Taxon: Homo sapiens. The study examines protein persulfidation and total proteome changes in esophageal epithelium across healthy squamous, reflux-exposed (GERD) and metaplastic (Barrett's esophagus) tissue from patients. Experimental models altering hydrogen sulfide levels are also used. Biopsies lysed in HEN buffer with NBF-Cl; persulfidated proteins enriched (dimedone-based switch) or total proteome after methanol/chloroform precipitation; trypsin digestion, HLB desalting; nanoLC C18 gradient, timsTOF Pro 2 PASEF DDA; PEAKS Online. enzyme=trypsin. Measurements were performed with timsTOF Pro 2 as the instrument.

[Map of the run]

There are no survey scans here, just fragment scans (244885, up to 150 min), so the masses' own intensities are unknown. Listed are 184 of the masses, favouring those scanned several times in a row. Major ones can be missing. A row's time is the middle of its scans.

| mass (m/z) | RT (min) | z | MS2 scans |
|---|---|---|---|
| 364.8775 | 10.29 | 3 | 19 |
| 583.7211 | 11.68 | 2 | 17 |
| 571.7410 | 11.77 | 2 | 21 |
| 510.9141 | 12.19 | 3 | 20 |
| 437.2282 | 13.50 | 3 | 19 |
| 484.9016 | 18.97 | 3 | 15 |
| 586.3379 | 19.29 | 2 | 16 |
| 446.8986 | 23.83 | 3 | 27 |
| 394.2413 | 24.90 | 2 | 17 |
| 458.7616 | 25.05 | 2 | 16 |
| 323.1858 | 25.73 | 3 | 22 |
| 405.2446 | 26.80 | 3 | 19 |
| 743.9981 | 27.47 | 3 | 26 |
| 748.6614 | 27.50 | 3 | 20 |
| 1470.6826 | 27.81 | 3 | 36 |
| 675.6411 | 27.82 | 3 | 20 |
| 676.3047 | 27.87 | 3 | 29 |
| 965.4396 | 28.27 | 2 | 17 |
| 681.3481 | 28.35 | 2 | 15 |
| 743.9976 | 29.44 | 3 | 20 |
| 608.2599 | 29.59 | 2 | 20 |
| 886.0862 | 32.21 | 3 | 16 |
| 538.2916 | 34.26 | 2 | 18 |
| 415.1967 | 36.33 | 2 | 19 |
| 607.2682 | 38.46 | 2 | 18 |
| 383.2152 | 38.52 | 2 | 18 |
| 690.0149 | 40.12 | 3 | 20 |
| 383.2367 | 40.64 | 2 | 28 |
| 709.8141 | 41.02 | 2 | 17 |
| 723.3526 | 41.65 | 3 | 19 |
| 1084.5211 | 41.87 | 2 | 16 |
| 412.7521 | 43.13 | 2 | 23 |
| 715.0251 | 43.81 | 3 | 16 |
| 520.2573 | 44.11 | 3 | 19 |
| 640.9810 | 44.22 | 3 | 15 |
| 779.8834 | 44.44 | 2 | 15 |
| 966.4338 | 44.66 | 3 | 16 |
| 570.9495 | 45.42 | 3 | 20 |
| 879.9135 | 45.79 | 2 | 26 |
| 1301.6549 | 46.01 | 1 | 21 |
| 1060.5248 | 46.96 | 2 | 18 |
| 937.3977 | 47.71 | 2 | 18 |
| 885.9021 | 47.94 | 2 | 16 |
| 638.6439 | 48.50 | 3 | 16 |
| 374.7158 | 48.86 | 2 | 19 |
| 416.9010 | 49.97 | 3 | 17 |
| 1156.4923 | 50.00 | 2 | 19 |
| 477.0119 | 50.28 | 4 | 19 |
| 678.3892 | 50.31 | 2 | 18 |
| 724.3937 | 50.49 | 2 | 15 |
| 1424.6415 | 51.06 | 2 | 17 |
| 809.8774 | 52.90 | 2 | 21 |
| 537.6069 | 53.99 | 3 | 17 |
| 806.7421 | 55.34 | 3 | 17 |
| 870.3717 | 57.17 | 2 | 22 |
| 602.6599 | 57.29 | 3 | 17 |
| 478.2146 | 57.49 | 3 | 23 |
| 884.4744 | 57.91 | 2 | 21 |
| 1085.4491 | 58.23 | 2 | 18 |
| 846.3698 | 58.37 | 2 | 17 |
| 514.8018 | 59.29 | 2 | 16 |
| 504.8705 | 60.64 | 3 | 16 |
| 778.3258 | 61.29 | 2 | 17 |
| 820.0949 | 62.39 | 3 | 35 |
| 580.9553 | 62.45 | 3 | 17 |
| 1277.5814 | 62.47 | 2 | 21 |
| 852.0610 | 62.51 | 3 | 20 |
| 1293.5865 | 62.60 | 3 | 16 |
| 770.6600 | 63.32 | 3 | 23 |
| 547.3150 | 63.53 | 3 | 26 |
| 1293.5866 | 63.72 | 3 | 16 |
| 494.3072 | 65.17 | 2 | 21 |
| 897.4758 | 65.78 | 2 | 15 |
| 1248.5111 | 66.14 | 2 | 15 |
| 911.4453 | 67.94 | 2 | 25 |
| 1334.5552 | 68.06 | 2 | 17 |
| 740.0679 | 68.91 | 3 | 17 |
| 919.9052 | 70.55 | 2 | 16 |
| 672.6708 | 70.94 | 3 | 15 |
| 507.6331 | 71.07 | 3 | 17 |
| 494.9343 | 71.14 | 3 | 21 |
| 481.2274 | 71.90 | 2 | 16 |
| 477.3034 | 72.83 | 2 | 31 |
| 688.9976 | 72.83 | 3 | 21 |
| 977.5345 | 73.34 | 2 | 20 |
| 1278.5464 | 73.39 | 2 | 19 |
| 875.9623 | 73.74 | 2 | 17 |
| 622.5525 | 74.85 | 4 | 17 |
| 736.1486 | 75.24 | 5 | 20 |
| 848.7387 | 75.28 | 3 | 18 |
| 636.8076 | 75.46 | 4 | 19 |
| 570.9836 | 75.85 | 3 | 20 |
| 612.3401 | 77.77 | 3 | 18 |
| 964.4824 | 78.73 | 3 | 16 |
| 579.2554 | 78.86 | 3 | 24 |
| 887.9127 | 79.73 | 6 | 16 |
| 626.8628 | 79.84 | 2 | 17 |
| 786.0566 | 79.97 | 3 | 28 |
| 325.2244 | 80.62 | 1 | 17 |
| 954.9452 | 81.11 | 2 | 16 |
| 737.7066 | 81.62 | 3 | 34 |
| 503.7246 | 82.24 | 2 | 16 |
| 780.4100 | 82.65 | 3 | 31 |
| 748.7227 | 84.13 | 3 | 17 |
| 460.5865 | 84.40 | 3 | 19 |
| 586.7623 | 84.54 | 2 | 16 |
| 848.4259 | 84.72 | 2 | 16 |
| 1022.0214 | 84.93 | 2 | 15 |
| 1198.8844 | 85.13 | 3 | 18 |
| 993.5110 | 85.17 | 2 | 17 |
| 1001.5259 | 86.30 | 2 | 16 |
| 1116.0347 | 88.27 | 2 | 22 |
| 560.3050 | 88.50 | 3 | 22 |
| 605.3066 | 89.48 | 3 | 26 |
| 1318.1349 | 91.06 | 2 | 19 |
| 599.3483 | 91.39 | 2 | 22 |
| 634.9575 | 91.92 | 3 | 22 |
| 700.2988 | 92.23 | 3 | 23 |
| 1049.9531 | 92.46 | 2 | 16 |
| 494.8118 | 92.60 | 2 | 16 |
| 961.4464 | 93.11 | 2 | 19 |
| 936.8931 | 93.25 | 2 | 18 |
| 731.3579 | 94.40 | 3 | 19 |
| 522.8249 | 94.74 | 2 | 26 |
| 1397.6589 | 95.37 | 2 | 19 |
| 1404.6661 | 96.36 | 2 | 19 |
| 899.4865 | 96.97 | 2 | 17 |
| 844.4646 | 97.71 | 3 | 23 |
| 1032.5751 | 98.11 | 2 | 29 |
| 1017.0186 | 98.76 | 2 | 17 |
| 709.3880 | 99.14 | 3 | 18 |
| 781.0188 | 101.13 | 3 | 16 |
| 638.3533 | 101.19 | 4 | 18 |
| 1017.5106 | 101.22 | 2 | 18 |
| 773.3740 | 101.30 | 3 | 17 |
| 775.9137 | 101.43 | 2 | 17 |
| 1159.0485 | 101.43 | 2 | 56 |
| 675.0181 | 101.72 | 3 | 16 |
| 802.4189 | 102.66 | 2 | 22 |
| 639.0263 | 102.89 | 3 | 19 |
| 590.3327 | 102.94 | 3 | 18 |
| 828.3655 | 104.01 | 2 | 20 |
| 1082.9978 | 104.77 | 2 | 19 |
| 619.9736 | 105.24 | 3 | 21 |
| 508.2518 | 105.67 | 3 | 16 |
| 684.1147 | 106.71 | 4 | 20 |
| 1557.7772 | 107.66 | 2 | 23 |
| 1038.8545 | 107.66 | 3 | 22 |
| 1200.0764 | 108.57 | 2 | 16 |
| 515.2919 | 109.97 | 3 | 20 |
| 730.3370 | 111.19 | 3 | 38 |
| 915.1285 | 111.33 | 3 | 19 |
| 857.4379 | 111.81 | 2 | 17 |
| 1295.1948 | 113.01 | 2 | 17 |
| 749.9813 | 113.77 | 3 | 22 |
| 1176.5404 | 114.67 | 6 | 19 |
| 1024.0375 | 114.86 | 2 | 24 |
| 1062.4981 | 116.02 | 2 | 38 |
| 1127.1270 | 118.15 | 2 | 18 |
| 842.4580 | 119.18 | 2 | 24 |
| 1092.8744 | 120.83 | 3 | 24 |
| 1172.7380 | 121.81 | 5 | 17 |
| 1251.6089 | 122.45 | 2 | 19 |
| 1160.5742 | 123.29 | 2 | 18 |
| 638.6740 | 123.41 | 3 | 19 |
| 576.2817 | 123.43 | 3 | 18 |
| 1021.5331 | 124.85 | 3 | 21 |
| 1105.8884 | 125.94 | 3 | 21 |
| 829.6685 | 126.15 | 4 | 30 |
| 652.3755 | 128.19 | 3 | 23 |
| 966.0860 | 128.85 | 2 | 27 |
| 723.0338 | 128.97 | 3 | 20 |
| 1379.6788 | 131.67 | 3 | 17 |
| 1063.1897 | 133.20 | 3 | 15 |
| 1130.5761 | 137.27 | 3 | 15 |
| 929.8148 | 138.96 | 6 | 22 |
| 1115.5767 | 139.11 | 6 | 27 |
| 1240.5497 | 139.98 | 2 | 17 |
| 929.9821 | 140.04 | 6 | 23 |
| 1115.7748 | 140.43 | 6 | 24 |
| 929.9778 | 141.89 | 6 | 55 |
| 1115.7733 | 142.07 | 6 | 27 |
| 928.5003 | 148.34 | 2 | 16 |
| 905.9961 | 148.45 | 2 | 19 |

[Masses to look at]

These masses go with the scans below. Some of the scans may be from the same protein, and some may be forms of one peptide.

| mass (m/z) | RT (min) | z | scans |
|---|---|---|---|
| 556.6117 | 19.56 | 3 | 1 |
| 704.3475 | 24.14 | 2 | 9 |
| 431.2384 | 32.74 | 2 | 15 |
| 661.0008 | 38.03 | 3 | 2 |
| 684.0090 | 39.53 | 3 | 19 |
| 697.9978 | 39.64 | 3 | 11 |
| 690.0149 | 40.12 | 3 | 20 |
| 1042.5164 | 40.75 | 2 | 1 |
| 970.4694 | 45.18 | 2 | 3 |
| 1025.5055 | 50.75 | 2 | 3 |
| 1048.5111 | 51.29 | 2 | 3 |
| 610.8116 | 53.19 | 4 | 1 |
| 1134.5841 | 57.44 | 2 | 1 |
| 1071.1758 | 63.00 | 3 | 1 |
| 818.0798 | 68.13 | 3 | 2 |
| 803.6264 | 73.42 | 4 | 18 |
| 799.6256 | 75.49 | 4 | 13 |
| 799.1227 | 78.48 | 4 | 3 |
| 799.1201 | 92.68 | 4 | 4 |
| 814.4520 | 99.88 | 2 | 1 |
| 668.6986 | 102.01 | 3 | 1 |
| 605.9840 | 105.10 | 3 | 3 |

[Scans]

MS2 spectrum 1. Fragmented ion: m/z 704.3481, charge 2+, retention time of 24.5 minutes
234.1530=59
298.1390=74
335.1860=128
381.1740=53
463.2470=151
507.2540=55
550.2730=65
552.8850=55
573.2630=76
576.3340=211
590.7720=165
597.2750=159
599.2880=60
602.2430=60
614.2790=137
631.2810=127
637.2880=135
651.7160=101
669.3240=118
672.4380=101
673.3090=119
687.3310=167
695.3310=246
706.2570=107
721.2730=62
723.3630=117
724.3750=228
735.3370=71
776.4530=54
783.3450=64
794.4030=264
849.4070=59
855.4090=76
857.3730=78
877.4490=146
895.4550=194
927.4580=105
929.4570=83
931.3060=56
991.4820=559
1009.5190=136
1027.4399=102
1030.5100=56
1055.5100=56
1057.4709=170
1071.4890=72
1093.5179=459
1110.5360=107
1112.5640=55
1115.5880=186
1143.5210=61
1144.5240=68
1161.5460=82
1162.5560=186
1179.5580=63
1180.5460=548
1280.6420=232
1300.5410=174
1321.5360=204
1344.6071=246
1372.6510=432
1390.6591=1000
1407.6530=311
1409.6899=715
Annotated peaks: no assignments
Assignment: unknown

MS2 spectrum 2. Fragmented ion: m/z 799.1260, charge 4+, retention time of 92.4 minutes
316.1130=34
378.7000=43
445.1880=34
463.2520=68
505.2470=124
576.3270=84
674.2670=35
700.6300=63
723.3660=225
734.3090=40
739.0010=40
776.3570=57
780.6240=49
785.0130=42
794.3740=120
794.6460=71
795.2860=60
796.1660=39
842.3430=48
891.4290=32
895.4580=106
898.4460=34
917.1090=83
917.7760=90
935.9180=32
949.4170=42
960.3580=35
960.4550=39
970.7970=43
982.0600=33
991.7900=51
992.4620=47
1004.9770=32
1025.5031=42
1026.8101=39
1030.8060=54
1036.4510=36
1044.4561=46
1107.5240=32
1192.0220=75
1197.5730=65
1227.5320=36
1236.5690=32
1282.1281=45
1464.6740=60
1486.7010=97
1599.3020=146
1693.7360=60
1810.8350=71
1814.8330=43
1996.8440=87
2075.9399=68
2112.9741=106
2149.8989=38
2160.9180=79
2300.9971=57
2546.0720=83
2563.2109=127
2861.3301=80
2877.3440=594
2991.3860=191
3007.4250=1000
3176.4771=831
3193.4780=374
Annotated peaks:
463.2520 y4
576.3270 y5 +I
723.3660 y6 +M(ox)
895.4580 y8 +TA
505.2470 y9²⁺ +N
1197.5730 y11 +ST
1025.5031 y19²⁺
1282.1281 y23²⁺
917.1090 y24³⁺ +W
3007.4250 y26 +EE
1026.8101 y27³⁺ +A
316.1130 b3 +DAE
949.4170 b16²⁺
992.4620 y9-NH3
2861.3301 y25-NH3
1192.0220 b21-NH3²⁺
1227.5320 b22-NH3²⁺
794.6460 prec-H2O⁴⁺
3193.4780 prec
Assignment: DAEEWFHTKS(-h2o)AELNKEVSTNTAM(ox)IQTSK
Posterior probability: 0.15
Next best: DAEEWFHTKSAELNKE(-h2o)VSTNTAM(ox)IQTSK (0.10); DAEEWFHTKSAE(-h2o)LNKEVSTNTAM(ox)IQTSK (0.10)

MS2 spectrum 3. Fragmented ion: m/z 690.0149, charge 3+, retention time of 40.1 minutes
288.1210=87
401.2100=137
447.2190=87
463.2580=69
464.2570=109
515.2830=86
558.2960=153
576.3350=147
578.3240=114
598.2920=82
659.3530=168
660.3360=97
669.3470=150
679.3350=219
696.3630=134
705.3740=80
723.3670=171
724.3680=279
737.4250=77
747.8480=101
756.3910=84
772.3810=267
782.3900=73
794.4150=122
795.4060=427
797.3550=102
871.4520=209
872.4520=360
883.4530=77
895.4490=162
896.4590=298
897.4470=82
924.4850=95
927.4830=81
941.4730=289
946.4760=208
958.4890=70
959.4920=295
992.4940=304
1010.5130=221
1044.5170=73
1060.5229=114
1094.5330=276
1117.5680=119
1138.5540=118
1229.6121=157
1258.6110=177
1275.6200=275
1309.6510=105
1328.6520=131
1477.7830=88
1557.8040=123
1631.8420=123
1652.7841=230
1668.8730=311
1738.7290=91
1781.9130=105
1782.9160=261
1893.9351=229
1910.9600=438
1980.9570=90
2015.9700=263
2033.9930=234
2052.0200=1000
Annotated peaks:
463.2580 y4
576.3350 y5 +I
723.3670 y6 +M(ox)
794.4150 y7 +A
895.4490 y8 +T
1980.9570 y18
288.1210 b3 +SAE
401.2100 b4 +L
772.3810 b7 +NKE
871.4520 b8 +V
958.4890 b9 +S
705.3740 y6-H2O
946.4760 y17-H2O²⁺
941.4730 b9-NH3
1328.6520 b13-NH3
Assignment: SAELNKEVSTNTAM(ox)IQTSK
Posterior probability: 0.99

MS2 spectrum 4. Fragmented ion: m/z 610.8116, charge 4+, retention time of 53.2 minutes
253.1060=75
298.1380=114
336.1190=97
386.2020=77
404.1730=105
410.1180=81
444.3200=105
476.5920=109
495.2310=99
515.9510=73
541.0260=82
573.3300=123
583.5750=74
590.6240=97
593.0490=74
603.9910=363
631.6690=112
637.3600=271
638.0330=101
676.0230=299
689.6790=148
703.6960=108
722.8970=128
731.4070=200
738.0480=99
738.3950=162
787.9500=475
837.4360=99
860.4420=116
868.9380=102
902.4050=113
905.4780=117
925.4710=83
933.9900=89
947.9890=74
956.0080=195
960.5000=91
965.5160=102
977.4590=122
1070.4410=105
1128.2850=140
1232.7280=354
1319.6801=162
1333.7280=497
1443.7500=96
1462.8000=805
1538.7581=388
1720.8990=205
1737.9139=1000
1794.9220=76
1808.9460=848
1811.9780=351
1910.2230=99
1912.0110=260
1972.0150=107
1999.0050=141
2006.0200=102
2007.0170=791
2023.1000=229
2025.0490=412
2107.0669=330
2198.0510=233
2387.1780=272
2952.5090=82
Annotated peaks:
573.3300 y9²⁺
1333.7280 y11 +TS
731.4070 y12²⁺ +Q
787.9500 y13²⁺ +I
1737.9139 y14 +M(diox)
1808.9460 y15 +A
738.0480 y19³⁺
722.8970 y12-NH3²⁺
1720.8990 y14-NH3
860.4420 y14-H2O²⁺
2006.0200 y17-H2O
2007.0170 y17-NH3
2107.0669 y18-H2O
298.1380 b3-H2O
336.1190 internal TAM(diox)
Assignment: EVSTNTAM(diox)IQTSKTEITELRR
Posterior probability: 0.40

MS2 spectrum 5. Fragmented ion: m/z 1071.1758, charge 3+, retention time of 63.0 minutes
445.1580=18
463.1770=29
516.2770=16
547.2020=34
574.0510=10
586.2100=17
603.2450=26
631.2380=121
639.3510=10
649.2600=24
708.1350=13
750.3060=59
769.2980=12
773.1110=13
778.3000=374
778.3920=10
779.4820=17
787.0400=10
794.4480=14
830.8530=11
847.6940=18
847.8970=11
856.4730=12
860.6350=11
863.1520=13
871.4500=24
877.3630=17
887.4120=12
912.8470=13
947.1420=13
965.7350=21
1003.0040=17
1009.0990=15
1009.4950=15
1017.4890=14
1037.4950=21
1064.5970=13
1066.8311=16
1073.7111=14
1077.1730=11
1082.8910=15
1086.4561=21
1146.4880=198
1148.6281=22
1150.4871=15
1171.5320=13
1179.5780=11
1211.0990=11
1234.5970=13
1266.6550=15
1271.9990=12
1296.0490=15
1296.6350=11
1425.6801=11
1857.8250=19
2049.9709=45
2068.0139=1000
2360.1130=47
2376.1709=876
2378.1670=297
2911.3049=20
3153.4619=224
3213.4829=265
Annotated peaks:
1009.4950 y9
1296.6350 y12 +VST
1425.6801 y13 +E
2068.0139 y19
445.1580 b4
631.2380 b5 +W
778.3000 b6 +F
1179.5780 y11-H2O
750.3060 a6
Assignment: DAEEWFHTKSAELNKEVSTNTAM(ox)IQTSK
Posterior probability: 0.90

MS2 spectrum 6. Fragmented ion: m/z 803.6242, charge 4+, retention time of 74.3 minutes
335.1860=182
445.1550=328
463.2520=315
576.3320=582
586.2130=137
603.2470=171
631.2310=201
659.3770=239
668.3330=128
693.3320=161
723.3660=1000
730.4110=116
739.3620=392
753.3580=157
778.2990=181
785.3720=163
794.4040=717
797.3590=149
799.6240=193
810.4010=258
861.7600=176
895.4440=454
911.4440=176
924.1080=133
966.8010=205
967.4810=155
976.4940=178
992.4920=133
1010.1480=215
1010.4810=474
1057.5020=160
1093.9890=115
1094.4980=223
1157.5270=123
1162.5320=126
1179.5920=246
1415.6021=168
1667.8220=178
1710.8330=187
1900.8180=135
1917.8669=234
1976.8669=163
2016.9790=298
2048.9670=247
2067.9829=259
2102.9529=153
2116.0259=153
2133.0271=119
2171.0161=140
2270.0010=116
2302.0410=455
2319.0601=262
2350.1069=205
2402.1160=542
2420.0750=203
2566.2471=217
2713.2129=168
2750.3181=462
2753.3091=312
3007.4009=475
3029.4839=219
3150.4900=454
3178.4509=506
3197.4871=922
The same neutral mass as scan 5, at another charge, but 11 min later. Shared peaks include that scan's b4, b5, b6 and y19.
Annotated peaks:
335.1860 y3 +TSK
463.2520 y4 +Q
576.3320 y5 +I
723.3660 y6 +M(ox)
794.4040 y7 +A
895.4440 y8 +T
1667.8220 y15
2067.9829 y19
445.1550 b4
631.2310 b5 +W
778.2990 b6 +F
2750.3181 y24-NH3
3007.4009 y26-H2O
Assignment: DAEEWFHTKSAELNKEVSTNTAM(ox)IQTSK
Posterior probability: 0.90

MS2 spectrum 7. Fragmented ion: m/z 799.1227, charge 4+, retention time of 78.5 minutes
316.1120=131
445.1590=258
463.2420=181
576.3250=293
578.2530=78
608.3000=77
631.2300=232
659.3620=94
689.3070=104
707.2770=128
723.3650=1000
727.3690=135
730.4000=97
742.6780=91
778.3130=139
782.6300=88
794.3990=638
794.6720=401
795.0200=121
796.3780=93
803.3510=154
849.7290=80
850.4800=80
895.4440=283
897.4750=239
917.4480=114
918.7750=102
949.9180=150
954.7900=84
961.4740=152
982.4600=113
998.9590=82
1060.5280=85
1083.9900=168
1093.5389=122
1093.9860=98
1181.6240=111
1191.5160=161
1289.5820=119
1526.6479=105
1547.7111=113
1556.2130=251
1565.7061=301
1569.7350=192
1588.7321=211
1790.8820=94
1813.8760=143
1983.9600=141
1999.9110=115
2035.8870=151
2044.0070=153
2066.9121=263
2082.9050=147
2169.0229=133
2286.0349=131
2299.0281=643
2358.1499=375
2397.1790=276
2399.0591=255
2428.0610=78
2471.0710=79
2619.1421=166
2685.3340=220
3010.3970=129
Annotated peaks:
463.2420 y4
576.3250 y5 +I
723.3650 y6 +M(ox)
794.3990 y7 +A
895.4440 y8 +T
316.1120 b3 +DAE
445.1590 b4 +E
631.2300 b5 +W
778.3130 b6 +F
1526.6479 b13
998.9590 b17²⁺
2299.0281 b20 +STN
2471.0710 b22 +TA
659.3620 y6-CH4SO
730.4000 y7-CH4SO
982.4600 y18-NH3²⁺
2685.3340 y24-CH4SO
2066.9121 b18-NH3
1083.9900 b19-H2O²⁺
Assignment: DAEEWFHT(-h2o)KSAELNKEVSTNTAM(ox)IQTSK
Posterior probability: 0.10
Next best: DAEEWFHTKS(-h2o)AELNKEVSTNTAM(ox)IQTSK (0.10); DAEEWFHTKSAELNKE(-h2o)VSTNTAM(ox)IQTSK (0.10); DAEEWFHTKSAE(-h2o)LNKEVSTNTAM(ox)IQTSK (0.10)

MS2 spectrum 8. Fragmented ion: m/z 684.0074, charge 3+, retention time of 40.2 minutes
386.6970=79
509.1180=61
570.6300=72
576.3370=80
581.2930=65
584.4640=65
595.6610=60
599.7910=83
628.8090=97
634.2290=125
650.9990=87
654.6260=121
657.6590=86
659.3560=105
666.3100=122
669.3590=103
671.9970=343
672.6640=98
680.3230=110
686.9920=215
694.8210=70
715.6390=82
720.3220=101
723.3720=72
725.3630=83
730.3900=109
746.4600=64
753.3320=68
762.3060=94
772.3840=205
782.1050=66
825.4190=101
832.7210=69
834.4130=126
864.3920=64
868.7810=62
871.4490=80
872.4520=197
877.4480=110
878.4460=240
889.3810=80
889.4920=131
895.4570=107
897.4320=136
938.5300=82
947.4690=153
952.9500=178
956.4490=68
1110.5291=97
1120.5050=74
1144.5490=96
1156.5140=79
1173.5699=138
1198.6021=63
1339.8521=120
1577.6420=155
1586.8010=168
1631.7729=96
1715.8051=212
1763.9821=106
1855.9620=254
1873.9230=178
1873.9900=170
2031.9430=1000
Against scan 3, the neutral mass is about 18.02 Da lighter. The peaks in common include that scan's b7, b8, y5, y6 and y8.
Annotated peaks:
576.3370 y5
723.3720 y6 +M(ox)
895.4570 y8 +TA
825.4190 y15²⁺
772.3840 b7
386.6970 b7²⁺
871.4490 b8 +V
628.8090 b12²⁺
1715.8051 b16
877.4480 y8-H2O
1873.9230 y17-H2O
Assignment: SAELNKEVS(-h2o)TNTAM(ox)IQTSK
Posterior probability: 0.55
Next best: SAELNKEVST(-h2o)NTAM(ox)IQTSK (0.20); SAELNKEVSTNT(-h2o)AM(ox)IQTSK (0.15)

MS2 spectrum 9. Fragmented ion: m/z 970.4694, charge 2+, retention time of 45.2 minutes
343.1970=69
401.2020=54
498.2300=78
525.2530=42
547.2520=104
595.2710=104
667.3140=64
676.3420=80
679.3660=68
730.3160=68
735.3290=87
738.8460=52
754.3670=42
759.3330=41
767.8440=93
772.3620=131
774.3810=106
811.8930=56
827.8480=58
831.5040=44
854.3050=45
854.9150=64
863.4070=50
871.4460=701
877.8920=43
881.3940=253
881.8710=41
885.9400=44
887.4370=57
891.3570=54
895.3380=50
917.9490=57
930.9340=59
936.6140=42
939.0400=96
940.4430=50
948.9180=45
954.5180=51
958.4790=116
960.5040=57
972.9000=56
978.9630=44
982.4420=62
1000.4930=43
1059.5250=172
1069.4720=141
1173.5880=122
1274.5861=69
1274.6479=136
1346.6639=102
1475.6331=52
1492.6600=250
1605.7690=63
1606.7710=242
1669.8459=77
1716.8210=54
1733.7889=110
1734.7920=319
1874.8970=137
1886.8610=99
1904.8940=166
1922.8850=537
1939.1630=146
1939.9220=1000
Compared with scan 3, this peptide measures about 128.10 Da lighter. Recurring here: scan 3's b4, b8 and b9. Moved by the same mass: scan 3's y6 to 595.2710 (y5 here).
Annotated peaks:
595.2710 y5
881.3940 y8 +NTA
982.4420 y9 +T
1069.4720 y10 +S
401.2020 b4
871.4460 b8
958.4790 b9 +S
1059.5250 b10 +T
1173.5880 b11 +N
1492.6600 b14 +TAM(ox)
1605.7690 b15 +I
917.9490 b17²⁺ +QT
754.3670 b7-H2O
1475.6331 b14-NH3
1716.8210 b16-NH3
1939.9220 prec
343.1970 internal IQT
Assignment: SAELNKEVSTNTAM(ox)IQTS
Posterior probability: 0.90

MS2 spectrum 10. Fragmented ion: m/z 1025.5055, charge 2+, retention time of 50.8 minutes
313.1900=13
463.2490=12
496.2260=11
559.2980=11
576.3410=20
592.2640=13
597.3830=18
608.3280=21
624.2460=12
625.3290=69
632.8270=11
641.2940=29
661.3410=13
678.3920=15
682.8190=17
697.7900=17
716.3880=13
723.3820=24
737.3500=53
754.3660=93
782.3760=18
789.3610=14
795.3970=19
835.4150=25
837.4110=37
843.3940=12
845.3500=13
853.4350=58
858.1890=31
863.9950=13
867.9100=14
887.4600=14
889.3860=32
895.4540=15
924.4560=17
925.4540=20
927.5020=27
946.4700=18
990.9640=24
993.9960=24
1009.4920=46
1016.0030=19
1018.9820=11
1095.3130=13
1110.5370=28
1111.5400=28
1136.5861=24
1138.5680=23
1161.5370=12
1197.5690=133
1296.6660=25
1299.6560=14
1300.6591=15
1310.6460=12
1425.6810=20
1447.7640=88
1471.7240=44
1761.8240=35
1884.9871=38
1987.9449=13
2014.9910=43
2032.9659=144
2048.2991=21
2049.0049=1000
Relative to scan 3, this peptide measures about 18.03 Da lighter. Recurring here: that scan's y4, y5 and y8. Moved by the same mass: that scan's b7 to 754.3660, b8 to 853.4350.
Annotated peaks:
463.2490 y4
576.3410 y5 +I
895.4540 y8 +TAM(ox)
1009.4920 y9 +N
1110.5370 y10 +T
1197.5690 y11 +S
1425.6810 y13 +EV
946.4700 y17²⁺
625.3290 b6
754.3660 b7 +E
853.4350 b8 +V
559.2980 y5-NH3
737.3500 b7-NH3
835.4150 b8-H2O
1111.5400 y10+i
Assignment: SAE(-h2o)LNKEVSTNTAM(ox)IQTSK
Posterior probability: 0.60
Next best: S(-h2o)AELNKEVSTNTAM(ox)IQTSK (0.05)

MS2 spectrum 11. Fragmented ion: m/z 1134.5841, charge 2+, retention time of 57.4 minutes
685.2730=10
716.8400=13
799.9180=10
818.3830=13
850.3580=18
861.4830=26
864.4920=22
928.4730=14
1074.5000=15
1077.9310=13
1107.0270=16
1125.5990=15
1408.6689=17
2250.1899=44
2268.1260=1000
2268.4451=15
Annotated peaks:
861.4830 y7
850.3580 b8
2268.1260 prec
Assignment: EVSTNTAM(ox)IQTSKTEITELR
Posterior probability: 0.60

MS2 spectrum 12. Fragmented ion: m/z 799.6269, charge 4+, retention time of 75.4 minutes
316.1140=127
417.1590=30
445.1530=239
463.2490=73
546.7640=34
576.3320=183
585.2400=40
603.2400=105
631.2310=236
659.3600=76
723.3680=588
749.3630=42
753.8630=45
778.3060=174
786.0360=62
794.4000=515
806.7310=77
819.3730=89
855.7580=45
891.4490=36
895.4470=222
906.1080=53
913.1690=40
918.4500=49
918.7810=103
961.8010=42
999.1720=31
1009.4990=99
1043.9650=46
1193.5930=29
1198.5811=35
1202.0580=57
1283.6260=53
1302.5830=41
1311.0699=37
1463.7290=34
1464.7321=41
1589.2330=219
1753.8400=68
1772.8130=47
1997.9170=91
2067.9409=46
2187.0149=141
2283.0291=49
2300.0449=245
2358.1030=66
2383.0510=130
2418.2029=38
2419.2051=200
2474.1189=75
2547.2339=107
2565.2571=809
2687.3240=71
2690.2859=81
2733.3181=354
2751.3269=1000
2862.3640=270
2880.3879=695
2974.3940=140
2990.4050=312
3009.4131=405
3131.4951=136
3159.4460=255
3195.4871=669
Relative to scan 6, this peptide measures about 15.99 Da lighter. The peaks in common include that scan's b4, b5, b6, y4 and y5.
Annotated peaks:
463.2490 y4
576.3320 y5 +I
2418.2029 y22
806.7310 y22³⁺
2565.2571 y23 +F
855.7580 y23³⁺
2751.3269 y24 +W
2880.3879 y25 +E
3009.4131 y26 +E
316.1140 b3 +DAE
445.1530 b4 +E
631.2310 b5 +W
778.3060 b6 +F
1302.5830 b11
2733.3181 b24
2547.2339 y23-H2O
2862.3640 y25-H2O
1997.9170 b17-NH3
2300.0449 b20-NH3
417.1590 a4
603.2400 a5
3195.4871 prec
Assignment: DAEEWFHTKSAELNKEVSTNTAMIQTSK
Posterior probability: 0.90

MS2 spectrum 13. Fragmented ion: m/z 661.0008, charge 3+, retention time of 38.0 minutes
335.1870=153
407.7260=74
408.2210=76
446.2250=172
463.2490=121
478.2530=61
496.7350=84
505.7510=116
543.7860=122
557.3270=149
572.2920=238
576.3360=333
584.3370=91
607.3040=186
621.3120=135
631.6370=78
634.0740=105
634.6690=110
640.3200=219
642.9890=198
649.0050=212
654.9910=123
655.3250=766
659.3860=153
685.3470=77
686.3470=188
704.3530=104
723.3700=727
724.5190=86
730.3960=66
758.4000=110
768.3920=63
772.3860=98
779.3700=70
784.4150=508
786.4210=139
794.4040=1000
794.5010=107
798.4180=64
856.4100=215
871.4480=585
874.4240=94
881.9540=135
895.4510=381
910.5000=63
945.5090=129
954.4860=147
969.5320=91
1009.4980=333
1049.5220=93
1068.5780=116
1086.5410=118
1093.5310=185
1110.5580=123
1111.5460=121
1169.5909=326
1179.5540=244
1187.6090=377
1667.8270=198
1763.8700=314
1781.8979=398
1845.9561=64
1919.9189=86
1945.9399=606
Relative to scan 3, this peptide measures about 87.04 Da lighter. Recurring here: that scan's y4, y5, y6, y7 and y8. Moved by the same mass: that scan's b7 to 685.3470 (b6 here), b8 to 784.4150 (b7 here), b9 to 871.4480 (b8 here).
Annotated peaks:
335.1870 y3 +TSK
463.2490 y4 +Q
576.3360 y5 +I
723.3700 y6 +M(ox)
794.4040 y7 +A
895.4510 y8 +T
1009.4980 y9 +N
1110.5580 y10 +T
1667.8270 y15
685.3470 b6
784.4150 b7 +V
871.4480 b8 +S
1086.5410 b10 +TN
874.4240 b16²⁺
446.2250 y4-NH3
496.7350 y9-NH3²⁺
1093.5310 y10-NH3
1179.5540 y11-H2O
640.3200 y12-NH3²⁺
704.3530 y13-H2O²⁺
768.3920 y14-H2O²⁺
1763.8700 y16-NH3
881.9540 y16-H2O²⁺
1845.9561 y17-CH4SO
954.4860 b9-H2O
1169.5909 b11-H2O
621.3120 b12-NH3²⁺
654.9910 prec-H2O³⁺
655.3250 prec-NH3³⁺
Assignment: AELNKEVSTNTAM(ox)IQTSK
Posterior probability: 0.99

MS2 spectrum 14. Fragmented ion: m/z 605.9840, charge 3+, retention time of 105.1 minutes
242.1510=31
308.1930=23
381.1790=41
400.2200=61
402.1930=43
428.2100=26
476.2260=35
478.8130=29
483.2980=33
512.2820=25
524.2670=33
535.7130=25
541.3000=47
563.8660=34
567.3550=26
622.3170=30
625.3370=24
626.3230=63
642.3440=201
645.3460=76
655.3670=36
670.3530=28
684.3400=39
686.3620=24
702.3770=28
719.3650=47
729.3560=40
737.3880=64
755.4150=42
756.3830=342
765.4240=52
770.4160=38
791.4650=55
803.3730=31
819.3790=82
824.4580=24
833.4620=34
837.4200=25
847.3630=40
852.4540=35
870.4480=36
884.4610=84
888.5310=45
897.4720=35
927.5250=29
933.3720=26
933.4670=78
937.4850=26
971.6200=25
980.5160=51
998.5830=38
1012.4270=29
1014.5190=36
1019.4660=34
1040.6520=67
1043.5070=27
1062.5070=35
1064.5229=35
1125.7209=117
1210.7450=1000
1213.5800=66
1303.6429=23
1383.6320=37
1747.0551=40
Annotated peaks:
381.1790 y3 +SM(ox)K
622.3170 y5 +QL
837.4200 y7 +QS
1303.6429 y11
737.3880 y13²⁺ +GL
400.2200 b4
642.3440 b6 +LE
755.4150 b7 +I
933.4670 y8-NH3
1043.5070 y9-H2O
Assignment: TLQGLEIE(-h2o)LQSQLSM(ox)K
Posterior probability: 0.15
Next best: TIQGLEIE(-h2o)LQSQLSM(ox)K (0.15); TLQGLEIELQS(-h2o)QLSM(ox)K (0.10)

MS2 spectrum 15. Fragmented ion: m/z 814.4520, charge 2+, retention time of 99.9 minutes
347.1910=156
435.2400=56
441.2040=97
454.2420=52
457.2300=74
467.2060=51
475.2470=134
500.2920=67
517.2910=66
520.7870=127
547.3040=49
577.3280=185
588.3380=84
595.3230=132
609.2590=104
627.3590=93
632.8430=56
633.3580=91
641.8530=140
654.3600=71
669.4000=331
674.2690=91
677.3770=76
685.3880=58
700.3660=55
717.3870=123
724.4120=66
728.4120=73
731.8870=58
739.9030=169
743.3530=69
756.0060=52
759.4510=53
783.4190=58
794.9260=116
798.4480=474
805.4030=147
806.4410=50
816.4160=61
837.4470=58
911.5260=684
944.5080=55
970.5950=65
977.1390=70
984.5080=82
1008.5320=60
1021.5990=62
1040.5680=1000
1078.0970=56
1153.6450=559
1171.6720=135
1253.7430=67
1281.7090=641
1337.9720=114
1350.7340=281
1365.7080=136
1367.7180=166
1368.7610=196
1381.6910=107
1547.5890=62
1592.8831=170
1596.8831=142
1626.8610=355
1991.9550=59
Annotated peaks:
347.1910 y3 +SQL
475.2470 y4 +Q
588.3380 y5 +L
669.4000 b6
798.4480 b7 +E
911.5260 b8 +I
1040.5680 b9 +E
520.7870 b9²⁺
1153.6450 b10 +L
577.3280 b10²⁺
1281.7090 b11 +Q
632.8430 b11-NH3²⁺
1350.7340 b12-H2O
739.9030 b13-H2O²⁺
Assignment: RTLQGLEIELQSQL
Posterior probability: 0.50
Next best: RTIQGLEIELQSQL (0.50)

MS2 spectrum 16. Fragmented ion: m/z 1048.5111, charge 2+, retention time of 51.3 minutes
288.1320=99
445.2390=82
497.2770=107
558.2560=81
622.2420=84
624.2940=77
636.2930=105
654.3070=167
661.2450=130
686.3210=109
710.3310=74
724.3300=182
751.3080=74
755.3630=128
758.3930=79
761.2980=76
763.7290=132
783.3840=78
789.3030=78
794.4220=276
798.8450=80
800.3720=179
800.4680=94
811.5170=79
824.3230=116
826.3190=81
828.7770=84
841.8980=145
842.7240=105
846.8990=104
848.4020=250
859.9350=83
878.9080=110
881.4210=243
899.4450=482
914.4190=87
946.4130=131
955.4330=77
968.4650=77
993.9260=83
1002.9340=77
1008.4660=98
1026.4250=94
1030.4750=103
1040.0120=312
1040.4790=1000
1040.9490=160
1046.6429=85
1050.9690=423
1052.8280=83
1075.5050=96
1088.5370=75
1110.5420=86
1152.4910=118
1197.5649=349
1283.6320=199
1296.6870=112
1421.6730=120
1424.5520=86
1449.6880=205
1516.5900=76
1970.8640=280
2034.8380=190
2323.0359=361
Annotated peaks:
794.4220 y7
1110.5420 y10 +TNT
1197.5649 y11 +S
848.4020 y15²⁺
800.3720 b7
899.4450 b8 +V
881.4210 b16²⁺
445.2390 y4-H2O
654.3070 b6-NH3
968.4650 b9-H2O
1040.0120 prec-NH3²⁺
Assignment: SAELNK(fo)EVSTNTAM(ox)IQTSK
Posterior probability: 0.35

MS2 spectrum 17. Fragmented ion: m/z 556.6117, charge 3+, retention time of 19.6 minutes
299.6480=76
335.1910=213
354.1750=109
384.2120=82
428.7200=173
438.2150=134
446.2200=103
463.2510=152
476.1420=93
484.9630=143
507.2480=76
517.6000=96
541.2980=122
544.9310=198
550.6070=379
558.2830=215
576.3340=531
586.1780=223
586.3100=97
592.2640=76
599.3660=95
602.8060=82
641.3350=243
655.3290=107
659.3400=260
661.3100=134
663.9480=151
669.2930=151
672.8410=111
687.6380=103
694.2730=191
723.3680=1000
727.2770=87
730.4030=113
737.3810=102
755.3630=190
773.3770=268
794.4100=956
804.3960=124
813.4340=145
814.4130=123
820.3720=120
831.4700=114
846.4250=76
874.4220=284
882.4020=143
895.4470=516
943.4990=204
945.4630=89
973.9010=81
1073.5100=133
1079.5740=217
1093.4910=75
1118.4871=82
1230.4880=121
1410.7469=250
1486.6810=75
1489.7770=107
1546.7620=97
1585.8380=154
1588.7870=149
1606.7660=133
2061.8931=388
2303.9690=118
Relative to scan 13, this peptide measures about 313.17 Da lighter. The peaks in common include scan 13's y3, y4, y5, y6, y7 and y8. Shifted by that mass: scan 13's b8 to 558.2830 (b5 here), b10 to 773.3770 (b7 here).
Annotated peaks:
335.1910 y3 +TSK
463.2510 y4 +Q
576.3340 y5 +I
723.3680 y6 +M(ox)
794.4100 y7 +A
895.4470 y8 +T
558.2830 b5
659.3400 b6 +T
773.3770 b7 +N
874.4220 b8 +T
945.4630 b9 +A
446.2200 y4-NH3
730.4030 y7-CH4SO
1489.7770 y14-CH4SO
354.1750 b3-H2O
755.3630 b7-H2O
846.4250 a8
550.6070 prec-H2O³⁺
Assignment: NKEVSTNTAM(ox)IQTSK
Posterior probability: 0.99

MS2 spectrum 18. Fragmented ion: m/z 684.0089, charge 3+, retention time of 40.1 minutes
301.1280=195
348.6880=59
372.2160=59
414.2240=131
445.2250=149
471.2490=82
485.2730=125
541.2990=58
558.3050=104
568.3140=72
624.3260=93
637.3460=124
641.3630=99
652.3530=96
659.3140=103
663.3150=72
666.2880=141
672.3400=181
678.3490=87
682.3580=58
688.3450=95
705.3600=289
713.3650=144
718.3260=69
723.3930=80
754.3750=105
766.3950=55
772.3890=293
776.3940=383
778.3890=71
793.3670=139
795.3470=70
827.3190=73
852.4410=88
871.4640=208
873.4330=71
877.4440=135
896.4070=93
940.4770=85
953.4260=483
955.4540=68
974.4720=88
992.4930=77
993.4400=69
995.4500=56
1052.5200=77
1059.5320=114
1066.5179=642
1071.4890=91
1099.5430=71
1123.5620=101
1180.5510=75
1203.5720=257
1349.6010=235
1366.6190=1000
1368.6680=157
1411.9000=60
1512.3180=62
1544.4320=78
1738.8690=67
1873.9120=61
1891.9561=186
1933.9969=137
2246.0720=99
Annotated peaks:
705.3600 y6
776.3940 y7 +A
877.4440 y8 +T
1891.9561 y17
772.3890 b7
871.4640 b8 +V
1059.5320 b10 +ST
541.2990 y5-NH3
641.3630 y6-CH4SO
688.3450 y6-NH3
974.4720 y9-NH3
873.4330 y16-NH3²⁺
1873.9120 y17-H2O
754.3750 b7-H2O
940.4770 b9-H2O
485.2730 internal ELNK
Assignment: SAELNKEVSTNTAM(ox)IQT(-h2o)SK
Posterior probability: 0.20
Next best: SAELNKEVSTNTAM(ox)IQTS(-h2o)K (0.20)

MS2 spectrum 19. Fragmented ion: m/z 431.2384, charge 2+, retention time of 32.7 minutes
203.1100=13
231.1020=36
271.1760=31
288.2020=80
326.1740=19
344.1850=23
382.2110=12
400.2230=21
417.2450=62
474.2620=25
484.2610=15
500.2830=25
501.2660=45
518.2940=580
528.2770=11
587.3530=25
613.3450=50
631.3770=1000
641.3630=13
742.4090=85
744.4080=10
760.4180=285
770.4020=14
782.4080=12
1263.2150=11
Annotated peaks:
288.2020 y2 +LR
417.2450 y3 +E
518.2940 y4 +T
631.3770 y5 +I
760.4180 y6 +E
344.1850 b3 +TEI
271.1760 y2-NH3
400.2230 y3-NH3
500.2830 y4-H2O
501.2660 y4-NH3
742.4090 y6-H2O
326.1740 b3-H2O
Assignment: TEITELR
Posterior probability: 0.99

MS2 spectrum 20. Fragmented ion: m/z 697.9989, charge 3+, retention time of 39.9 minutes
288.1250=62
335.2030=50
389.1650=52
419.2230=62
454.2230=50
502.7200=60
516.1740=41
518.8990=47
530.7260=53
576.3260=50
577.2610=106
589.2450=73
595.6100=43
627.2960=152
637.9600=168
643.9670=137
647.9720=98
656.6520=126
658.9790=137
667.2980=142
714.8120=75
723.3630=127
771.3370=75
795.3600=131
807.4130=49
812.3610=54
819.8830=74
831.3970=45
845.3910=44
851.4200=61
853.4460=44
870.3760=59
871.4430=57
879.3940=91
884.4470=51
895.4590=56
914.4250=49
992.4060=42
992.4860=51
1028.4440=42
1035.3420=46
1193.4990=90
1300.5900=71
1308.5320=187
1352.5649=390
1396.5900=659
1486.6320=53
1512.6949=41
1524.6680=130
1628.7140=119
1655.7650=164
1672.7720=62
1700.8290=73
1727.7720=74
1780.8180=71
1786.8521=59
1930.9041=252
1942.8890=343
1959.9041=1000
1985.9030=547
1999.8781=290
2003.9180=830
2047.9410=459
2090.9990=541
Annotated peaks:
576.3260 y5
723.3630 y6 +M(ox)
895.4590 y8 +TA
667.2980 b6
879.3940 b16²⁺
992.4860 y9-NH3
1352.5649 b13-NH3
870.3760 b16-H2O²⁺
Assignment: SAELNKEVSTNTAM(ox)IQTSK and an aluminium ion in place of three protons (+23.958 Da), position not fixed by the fragments
Posterior probability: 0.40

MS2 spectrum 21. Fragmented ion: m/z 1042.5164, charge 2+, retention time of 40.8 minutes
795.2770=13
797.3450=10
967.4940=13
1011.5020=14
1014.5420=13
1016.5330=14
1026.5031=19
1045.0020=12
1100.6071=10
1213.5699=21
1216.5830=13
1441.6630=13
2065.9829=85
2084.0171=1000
Annotated peaks:
1213.5699 y11
1441.6630 y13 +EV
2084.0171 prec
Assignment: SAELNKEVSTNTAM(diox)IQTSK
Posterior probability: 0.30

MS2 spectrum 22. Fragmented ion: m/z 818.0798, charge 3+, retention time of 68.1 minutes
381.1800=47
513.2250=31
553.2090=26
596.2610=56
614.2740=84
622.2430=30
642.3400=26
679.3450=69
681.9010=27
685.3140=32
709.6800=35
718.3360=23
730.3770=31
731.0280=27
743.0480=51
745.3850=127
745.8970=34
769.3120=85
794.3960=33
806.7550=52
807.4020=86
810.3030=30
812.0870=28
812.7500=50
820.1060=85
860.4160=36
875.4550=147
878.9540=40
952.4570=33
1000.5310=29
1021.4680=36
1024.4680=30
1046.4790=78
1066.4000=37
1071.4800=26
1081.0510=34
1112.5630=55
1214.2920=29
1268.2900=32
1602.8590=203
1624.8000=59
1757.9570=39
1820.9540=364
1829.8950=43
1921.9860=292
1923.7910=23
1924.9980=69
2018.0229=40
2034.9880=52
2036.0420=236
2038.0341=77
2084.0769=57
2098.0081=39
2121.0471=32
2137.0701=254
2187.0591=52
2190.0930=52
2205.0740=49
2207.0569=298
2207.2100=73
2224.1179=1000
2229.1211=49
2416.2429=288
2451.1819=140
Annotated peaks:
745.3850 y12²⁺
1602.8590 y13 +I
875.4550 y14²⁺ +M(ox)
1820.9540 y15 +A
1921.9860 y16 +T
2036.0420 y17 +N
2137.0701 y18 +T
2224.1179 y19 +S
1112.5630 y19²⁺
718.3360 b13²⁺
1000.5310 y8-NH3
2018.0229 y17-H2O
2207.0569 y19-NH3
513.2250 b5-H2O
614.2740 b6-H2O
685.3140 b7-H2O
812.0870 prec-H2O³⁺
Assignment: EVSTNTAM(ox)IQT(fo)SKTEITELRR
Posterior probability: 0.15
Next best: EVSTNTAM(ox)IQTS(fo)KTEITELRR (0.15)

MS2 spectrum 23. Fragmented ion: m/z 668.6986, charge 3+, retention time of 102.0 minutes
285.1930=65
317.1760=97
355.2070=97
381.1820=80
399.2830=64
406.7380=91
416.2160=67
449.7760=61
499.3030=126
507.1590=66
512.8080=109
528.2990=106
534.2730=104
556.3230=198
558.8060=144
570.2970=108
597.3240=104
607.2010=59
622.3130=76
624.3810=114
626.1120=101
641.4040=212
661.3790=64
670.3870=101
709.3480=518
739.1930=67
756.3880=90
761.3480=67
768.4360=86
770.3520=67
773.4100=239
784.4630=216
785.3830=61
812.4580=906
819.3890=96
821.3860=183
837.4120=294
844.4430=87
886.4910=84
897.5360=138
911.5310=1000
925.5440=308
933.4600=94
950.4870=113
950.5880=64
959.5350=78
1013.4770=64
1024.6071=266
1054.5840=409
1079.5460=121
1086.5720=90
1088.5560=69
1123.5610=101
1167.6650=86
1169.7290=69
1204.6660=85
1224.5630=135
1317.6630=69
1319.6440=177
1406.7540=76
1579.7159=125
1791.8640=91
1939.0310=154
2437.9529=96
Annotated peaks:
381.1820 y3 +SM(ox)K
622.3130 y5 +QL
709.3480 y6 +S
837.4120 y7 +Q
950.4870 y8 +L
1079.5460 y9 +E
499.3030 b4
556.3230 b5 +G
812.4580 b7 +LE(me)
406.7380 b7²⁺
925.5440 b8 +I
1054.5840 b9 +E
1167.6650 b10 +L
773.4100 y7-CH4SO
819.3890 y7-H2O
886.4910 y8-CH4SO
933.4600 y8-NH3
1317.6630 y11-H2O
784.4630 a7
416.2160 internal SQLS
Assignment: RTLQGLE(me)IELQSQLSM(ox)K
Posterior probability: 0.45
Next best: RTIQGLE(me)IELQSQLSM(ox)K (0.45)

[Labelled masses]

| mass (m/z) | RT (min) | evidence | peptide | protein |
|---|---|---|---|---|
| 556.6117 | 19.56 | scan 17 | NKEVSTNTAM(ox)IQTSK | KRT13 (or a close relative), a contaminant |
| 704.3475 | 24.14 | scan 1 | unknown | - |
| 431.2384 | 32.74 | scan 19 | TEITELR | KRT13 (or a close relative), a contaminant |
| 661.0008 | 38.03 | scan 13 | AELNKEVSTNTAM(ox)IQTSK | KRT13 (or a close relative), a contaminant |
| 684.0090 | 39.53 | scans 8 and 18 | SAELNKEVS(-h2o)TNTAM(ox)IQTSK (site uncertain) | KRT13 (or a close relative), a contaminant |
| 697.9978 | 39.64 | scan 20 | SAELNKEVSTNTAM(ox)IQTSK with an aluminium ion in place of three protons (+23.958 Da); the site is not settled (only a guess) | KRT13 (or a close relative), a contaminant, if the peptide is right |
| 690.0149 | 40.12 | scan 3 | SAELNKEVSTNTAM(ox)IQTSK | KRT13 (or a close relative), a contaminant |
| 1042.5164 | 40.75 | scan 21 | SAELNKEVSTNTAM(diox)IQTSK (only a guess) | KRT13 (or a close relative), a contaminant, if the peptide is right |
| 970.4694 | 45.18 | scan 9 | SAELNKEVSTNTAM(ox)IQTS | KRT13 (or a close relative), a contaminant |
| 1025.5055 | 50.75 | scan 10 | SAE(-h2o)LNKEVSTNTAM(ox)IQTSK (uncertain) | KRT13 (or a close relative), a contaminant, if the peptide is right |
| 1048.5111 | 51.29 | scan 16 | SAELNK(fo)EVSTNTAM(ox)IQTSK (only a guess) | KRT13 (or a close relative), a contaminant, if the peptide is right |
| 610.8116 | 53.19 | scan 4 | EVSTNTAM(diox)IQTSKTEITELRR (only a guess) | KRT13 (or a close relative), a contaminant, if the peptide is right |
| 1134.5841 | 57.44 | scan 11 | EVSTNTAM(ox)IQTSKTEITELR (uncertain) | KRT13 (or a close relative), a contaminant, if the peptide is right |
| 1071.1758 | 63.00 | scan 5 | DAEEWFHTKSAELNKEVSTNTAM(ox)IQTSK | KRT13 (or a close relative), a contaminant |
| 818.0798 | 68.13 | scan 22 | EVSTNTAM(ox)IQT(fo)SKTEITELRR (only a guess) | KRT13 (or a close relative), a contaminant, if the peptide is right |
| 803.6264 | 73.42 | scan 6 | DAEEWFHTKSAELNKEVSTNTAM(ox)IQTSK | KRT13 (or a close relative), a contaminant |
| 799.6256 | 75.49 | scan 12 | DAEEWFHTKSAELNKEVSTNTAMIQTSK | KRT13 (or a close relative), a contaminant |
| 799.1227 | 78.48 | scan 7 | DAEEWFHT(-h2o)KSAELNKEVSTNTAM(ox)IQTSK (only a guess) | KRT13 (or a close relative), a contaminant, if the peptide is right |
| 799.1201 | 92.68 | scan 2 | DAEEWFHTKS(-h2o)AELNKEVSTNTAM(ox)IQTSK (only a guess) | KRT13 (or a close relative), a contaminant, if the peptide is right |
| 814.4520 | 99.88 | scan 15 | RTLQGLEIELQSQL (I or L uncertain) | KRT13 (or a close relative), a contaminant |
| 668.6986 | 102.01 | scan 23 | RTLQGLE(me)IELQSQLSM(ox)K (I or L uncertain) | KRT13 (or a close relative), a contaminant |
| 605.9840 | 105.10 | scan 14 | TLQGLEIE(-h2o)LQSQLSM(ox)K (only a guess) | KRT13 (or a close relative), a contaminant, if the peptide is right |

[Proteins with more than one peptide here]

- Scans 3, 5, 6, 8, 9, 12, 13, 15, 17, 19 and 23: 8 peptides of Keratin, type I cytoskeletal 13 (KRT13, P13646), a common contaminant. These scans cover residues 291-342 of its 458 residues. 2 of the peptides could also come from a close relative. Scans 2, 4, 7, 10, 11, 14, 16, 18, 20, 21 and 22 may belong here too.